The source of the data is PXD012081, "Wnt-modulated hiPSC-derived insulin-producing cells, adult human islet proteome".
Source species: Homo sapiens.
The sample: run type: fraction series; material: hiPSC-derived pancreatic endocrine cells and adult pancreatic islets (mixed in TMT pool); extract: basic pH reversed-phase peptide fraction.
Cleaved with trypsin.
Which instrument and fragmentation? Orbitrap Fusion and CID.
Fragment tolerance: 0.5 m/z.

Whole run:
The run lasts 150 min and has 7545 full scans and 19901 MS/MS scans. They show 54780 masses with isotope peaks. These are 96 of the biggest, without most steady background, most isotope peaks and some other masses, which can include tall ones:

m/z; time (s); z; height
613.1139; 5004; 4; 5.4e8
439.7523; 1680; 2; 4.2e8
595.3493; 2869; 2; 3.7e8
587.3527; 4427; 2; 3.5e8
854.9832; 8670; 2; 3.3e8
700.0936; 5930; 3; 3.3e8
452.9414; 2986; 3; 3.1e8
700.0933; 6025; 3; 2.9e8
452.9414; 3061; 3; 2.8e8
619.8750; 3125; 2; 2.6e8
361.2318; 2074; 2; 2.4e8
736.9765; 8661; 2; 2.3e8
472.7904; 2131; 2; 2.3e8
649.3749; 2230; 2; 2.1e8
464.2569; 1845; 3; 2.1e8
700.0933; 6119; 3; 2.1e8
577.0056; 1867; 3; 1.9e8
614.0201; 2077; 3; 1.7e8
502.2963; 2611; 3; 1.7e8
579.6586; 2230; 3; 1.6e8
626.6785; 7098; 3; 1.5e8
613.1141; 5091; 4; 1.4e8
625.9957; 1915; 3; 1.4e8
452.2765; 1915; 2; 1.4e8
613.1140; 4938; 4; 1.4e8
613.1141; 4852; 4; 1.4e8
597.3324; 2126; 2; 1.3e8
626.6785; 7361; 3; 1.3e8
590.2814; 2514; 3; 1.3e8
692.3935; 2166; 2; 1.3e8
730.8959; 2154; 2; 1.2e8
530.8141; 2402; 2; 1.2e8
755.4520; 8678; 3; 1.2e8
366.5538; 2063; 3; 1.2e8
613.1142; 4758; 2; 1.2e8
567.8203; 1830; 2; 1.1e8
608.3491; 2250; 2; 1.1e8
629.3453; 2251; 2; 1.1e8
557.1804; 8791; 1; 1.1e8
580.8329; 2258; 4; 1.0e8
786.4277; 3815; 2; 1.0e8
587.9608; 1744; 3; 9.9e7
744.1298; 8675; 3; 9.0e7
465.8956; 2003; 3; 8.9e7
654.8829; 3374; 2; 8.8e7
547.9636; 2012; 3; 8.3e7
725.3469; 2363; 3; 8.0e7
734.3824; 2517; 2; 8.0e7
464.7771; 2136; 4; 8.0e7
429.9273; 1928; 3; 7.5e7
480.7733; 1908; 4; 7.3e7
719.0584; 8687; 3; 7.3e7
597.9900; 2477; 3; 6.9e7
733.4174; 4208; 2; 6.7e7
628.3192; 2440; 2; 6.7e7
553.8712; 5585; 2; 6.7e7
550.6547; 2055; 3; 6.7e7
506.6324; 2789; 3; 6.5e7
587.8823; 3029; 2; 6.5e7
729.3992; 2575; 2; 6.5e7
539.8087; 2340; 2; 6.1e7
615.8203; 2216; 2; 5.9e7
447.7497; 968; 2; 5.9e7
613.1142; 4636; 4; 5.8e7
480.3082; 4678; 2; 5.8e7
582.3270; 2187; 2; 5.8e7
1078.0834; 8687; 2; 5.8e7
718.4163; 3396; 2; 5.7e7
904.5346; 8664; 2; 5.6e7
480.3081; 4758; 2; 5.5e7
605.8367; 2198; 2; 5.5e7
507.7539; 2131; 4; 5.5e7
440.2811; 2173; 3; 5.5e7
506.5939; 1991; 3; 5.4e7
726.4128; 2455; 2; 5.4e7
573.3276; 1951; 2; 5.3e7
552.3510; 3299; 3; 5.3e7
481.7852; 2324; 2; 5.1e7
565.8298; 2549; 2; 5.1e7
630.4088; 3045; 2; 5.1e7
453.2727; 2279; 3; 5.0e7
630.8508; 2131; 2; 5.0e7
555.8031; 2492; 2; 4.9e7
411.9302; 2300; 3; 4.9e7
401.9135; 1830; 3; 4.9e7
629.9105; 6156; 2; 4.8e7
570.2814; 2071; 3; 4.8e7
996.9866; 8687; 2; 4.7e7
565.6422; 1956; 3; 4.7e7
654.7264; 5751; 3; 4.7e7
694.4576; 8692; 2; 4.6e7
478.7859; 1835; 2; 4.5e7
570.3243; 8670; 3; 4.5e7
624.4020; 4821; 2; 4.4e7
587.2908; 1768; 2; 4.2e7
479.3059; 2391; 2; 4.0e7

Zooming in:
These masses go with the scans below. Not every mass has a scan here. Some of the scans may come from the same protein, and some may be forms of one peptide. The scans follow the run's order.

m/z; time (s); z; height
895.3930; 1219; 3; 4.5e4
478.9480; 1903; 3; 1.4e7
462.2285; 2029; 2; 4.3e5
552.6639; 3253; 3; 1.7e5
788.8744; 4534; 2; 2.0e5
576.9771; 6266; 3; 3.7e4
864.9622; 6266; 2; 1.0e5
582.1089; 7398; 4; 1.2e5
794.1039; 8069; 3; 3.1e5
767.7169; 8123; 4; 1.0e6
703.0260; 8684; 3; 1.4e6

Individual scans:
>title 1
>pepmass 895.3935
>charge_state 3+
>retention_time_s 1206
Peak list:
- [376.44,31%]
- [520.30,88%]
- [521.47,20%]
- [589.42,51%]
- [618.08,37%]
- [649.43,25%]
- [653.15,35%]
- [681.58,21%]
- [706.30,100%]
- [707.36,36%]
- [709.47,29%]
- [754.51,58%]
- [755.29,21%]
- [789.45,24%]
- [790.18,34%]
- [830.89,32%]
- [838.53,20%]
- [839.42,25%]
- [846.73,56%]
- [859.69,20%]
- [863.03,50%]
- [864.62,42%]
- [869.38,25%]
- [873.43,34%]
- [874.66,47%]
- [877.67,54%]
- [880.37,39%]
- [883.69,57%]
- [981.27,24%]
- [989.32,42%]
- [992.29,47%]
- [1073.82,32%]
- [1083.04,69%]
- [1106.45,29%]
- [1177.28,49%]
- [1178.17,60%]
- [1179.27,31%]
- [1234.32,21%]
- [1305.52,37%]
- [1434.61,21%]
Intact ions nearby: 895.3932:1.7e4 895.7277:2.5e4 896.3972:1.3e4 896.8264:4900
Leading candidate: [+229.1629]-QSC[+57.0215]EEENAGAEDQDGEGEGSK[+229.1629] (confidence 99%)
Assigned peaks: y1+ (376.44), y3+ (520.30), y4+ (649.43), y5+ (706.30), y13++ (754.51), y14++ (790.18), y15++ (846.73), b6+ (992.29), b7+ (1106.45), b8+ (1177.28), b9+ (1234.32), b10+ (1305.52), b10++ (653.15), b11+ (1434.61), b13++ (839.42), b18++ (1083.04), b18-H2O++ (1073.82), y11-H2O++ or y11-NH3++ (681.58), b16-H2O++ or b16-NH3++ (981.27), y3+ 13C (521.47), y5+ 13C (707.36)

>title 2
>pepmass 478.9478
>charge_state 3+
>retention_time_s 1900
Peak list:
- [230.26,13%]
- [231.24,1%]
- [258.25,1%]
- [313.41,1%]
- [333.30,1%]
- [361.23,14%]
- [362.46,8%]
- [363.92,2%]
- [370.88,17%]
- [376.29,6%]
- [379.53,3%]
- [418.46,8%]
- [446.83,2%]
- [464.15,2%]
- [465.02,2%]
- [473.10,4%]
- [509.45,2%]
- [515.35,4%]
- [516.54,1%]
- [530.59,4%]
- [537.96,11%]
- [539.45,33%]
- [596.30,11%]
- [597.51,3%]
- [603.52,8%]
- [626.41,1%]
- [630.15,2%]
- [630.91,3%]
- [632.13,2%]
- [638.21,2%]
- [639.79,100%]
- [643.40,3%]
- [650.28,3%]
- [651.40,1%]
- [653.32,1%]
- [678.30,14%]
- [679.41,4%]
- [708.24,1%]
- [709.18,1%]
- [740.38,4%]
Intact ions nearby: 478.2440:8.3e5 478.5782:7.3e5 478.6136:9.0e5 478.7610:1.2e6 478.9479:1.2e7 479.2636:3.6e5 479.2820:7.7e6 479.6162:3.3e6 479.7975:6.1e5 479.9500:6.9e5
Leading candidate: [+229.1629]-MGPYPQRK[+229.1629] (confidence 99%)
Assigned peaks: y1+ (376.29), y6++ (509.45), y7++ (537.96), b1+ (361.23), b2+ (418.46), b4+ (678.30), b7++ (530.59), y3-NH3+ (643.40), precursor-H2O+++ (473.10), b4+ 13C (679.41)

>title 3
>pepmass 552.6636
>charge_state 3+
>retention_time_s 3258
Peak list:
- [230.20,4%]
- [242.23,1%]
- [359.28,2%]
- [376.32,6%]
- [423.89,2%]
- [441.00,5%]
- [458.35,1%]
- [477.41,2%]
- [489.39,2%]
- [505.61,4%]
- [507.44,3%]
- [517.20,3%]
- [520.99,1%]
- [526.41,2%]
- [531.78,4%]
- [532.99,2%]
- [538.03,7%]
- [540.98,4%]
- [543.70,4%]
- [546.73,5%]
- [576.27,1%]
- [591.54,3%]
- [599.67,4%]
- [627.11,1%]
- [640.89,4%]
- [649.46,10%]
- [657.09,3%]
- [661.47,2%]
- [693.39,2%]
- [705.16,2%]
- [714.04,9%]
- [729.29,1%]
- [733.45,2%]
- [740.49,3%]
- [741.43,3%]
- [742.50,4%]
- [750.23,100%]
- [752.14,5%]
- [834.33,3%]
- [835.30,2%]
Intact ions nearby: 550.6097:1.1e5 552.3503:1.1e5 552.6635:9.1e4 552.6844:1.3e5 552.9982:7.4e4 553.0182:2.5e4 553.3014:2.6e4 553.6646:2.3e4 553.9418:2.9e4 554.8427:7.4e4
Leading candidate: [+229.1629]-NMTAEFK[+229.1629]K[+229.1629] (confidence 90%)
Assigned peaks: y1+ (376.32), y3++ (441.00), y4++ (505.61), y5++ (540.98), y6++ (591.54), y7++ (657.09), b7++ (640.89), y1-NH3+ (359.28)

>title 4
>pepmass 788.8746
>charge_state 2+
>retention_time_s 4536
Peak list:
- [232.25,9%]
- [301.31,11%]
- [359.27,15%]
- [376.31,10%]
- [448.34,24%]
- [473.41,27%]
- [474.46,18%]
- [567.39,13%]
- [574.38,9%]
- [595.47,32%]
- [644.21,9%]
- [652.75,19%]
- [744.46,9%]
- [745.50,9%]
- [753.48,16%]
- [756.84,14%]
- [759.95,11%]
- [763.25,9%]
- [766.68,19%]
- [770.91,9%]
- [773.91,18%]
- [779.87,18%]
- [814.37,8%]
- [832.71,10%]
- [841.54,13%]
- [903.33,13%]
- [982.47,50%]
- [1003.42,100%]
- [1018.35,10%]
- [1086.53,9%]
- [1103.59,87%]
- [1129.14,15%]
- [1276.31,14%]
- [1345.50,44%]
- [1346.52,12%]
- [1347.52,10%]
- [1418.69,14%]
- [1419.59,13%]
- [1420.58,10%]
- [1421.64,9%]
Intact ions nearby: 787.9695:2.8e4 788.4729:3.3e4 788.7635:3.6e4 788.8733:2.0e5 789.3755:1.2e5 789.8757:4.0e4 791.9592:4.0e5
Leading candidate: [+229.1629]-AFFPAC[+57.0215]YSGDGR (confidence 99%)
Assigned peaks: y2+ (232.25), y7+ (814.37), y9+ (982.47), b1+ (301.31), b2+ (448.34), b3+ (595.47), b5+ (763.25), b7+ (1086.53), b10+ (1345.50), y5-H2O+ (473.41), a3+ (567.39), precursor-H2O++ (779.87), b10+ 13C (1346.52)

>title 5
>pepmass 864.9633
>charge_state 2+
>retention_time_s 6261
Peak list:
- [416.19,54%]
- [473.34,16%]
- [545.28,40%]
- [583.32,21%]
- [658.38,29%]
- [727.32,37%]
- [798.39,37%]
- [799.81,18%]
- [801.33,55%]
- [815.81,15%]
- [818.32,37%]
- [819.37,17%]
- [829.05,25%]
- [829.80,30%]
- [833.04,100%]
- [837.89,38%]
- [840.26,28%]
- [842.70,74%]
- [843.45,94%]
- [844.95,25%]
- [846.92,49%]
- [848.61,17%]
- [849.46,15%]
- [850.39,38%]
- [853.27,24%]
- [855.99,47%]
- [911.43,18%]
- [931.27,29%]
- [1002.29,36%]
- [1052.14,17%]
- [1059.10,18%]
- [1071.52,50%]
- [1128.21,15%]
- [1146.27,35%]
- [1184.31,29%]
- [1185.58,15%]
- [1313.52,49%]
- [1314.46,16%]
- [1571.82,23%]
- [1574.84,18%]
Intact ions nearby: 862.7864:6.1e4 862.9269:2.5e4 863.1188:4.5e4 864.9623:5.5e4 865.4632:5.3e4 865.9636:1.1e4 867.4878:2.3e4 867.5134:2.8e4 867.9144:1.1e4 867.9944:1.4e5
Leading candidate: [+229.1629]-ADEIC[+57.0215]IAGSPLTPR (confidence 99%)
Assigned peaks: y5+ (583.32), y7+ (727.32), y8+ (798.39), y9+ (911.43), y10+ (1071.52), y11+ (1184.31), y12+ (1313.52), b2+ (416.19), b3+ (545.28), b4+ (658.38), b5+ (818.32), b6+ (931.27), b7+ (1002.29), b9+ (1146.27), precursor-H2O++ (855.99), b5+ 13C (819.37), y12+ 13C (1314.46)

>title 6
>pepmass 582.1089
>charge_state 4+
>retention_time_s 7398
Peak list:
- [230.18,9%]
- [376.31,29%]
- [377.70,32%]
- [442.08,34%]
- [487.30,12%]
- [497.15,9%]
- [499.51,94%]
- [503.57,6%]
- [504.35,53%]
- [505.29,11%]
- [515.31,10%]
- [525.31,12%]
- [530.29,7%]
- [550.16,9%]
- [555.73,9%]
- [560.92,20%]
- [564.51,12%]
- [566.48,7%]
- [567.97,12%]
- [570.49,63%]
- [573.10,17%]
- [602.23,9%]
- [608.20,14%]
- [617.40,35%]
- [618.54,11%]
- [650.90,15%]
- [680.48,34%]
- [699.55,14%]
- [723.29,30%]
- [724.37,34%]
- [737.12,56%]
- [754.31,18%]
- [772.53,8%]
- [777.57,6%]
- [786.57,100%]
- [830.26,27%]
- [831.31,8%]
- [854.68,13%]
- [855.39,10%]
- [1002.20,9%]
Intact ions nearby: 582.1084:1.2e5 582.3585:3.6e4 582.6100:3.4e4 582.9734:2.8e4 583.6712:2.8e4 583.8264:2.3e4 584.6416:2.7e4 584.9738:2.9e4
Leading candidate: [+229.1629]-SVVSLDGDK[+229.1629]LVHIQK[+229.1629] (confidence 99%)
Assigned peaks: y1+ (376.31), y2+ (504.35), y3+ (617.40), y4+ (754.31), y4++ (377.70), y7+++ (442.08), y9+++ (499.51), b3+ (515.31), b4+ (602.23), b9++ (680.48), b10++ (737.12), b11++ (786.57), b12++ (855.39), b12+++ (570.49), b13+++ (608.20), b14+++ (650.90), b11-H2O++ (777.57), a3+ or y2-NH3+ (487.30), y2+ 13C (505.29), y3+ 13C (618.54)

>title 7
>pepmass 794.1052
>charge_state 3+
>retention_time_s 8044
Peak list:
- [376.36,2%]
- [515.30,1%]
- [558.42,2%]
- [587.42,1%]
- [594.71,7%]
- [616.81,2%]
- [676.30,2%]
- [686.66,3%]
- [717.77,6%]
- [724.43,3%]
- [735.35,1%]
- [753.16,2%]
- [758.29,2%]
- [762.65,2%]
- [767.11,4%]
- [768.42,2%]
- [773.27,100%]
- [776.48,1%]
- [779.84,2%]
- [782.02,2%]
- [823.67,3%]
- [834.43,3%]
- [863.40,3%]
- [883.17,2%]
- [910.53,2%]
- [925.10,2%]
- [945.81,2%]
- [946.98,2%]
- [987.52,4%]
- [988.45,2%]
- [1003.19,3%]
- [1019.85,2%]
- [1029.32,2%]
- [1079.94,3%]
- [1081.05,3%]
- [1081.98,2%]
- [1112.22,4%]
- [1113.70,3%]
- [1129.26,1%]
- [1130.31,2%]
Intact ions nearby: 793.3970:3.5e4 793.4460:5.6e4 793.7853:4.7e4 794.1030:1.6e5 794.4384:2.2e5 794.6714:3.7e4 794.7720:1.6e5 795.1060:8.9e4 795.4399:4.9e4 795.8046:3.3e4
Leading candidate: [+229.1629]-IM[+15.9949]ASSPDMDLATVSALRK[+229.1629] (confidence 90%)
Assigned peaks: y16++ (945.81)

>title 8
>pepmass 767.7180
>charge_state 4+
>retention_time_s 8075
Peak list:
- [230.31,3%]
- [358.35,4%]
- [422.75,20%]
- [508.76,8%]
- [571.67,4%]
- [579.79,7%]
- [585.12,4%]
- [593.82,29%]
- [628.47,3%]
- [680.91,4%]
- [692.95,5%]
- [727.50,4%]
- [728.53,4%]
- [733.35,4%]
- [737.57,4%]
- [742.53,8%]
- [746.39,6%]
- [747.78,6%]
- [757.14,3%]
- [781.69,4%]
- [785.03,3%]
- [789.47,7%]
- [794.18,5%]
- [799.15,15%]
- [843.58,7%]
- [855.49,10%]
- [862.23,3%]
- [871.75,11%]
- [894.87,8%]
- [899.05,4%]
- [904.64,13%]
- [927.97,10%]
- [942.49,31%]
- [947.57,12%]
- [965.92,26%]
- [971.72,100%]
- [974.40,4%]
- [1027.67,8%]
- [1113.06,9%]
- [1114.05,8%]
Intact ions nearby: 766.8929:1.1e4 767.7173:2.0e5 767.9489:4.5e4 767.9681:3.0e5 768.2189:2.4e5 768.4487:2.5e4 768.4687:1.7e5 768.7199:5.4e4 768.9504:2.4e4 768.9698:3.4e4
Leading candidate: [+229.1629]-QVGNVTK[+229.1629]PTVIISQEGDK[+229.1629]VVIR (confidence 99%)
Assigned peaks: y5+ (843.58), y5++ (422.75), y7++ (508.76), y15++ (942.49), y21+++ (904.64), b1+ (358.35), b5+ (727.50), b7++ (593.82), b12++ (855.49), b17++ (1113.06), b19+++ (894.87), b20+++ (927.97), b11-H2O++ (789.47)

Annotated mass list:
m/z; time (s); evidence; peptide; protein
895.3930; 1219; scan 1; [+229.1629]-QSC[+57.0215]EEENAGAEDQDGEGEGSK[+229.1629]; CD276
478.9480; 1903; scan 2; [+229.1629]-MGPYPQRK[+229.1629]; HYOU1
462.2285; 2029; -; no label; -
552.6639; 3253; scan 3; [+229.1629]-NMTAEFK[+229.1629]K[+229.1629]; RRP1B
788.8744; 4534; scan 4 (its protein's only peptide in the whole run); [+229.1629]-AFFPAC[+57.0215]YSGDGR; SLC32A1 (rests on one peptide)
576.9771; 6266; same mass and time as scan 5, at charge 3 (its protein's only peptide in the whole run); [+229.1629]-ADEIC[+57.0215]IAGSPLTPR; RBL2 (rests on one peptide)
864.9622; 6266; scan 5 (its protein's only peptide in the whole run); [+229.1629]-ADEIC[+57.0215]IAGSPLTPR; RBL2 (rests on one peptide)
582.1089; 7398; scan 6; [+229.1629]-SVVSLDGDK[+229.1629]LVHIQK[+229.1629]; FABP7
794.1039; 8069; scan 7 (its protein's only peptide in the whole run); [+229.1629]-IM[+15.9949]ASSPDMDLATVSALRK[+229.1629]; PYCR1 (rests on one peptide)
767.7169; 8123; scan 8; [+229.1629]-QVGNVTK[+229.1629]PTVIISQEGDK[+229.1629]VVIR; FABP7
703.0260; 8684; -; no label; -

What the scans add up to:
- Scans 6 and 8: 2 peptides of Fatty acid-binding protein, brain (FABP7, O15540). These scans cover residues 32-53 and 83-97 of its 132 residues.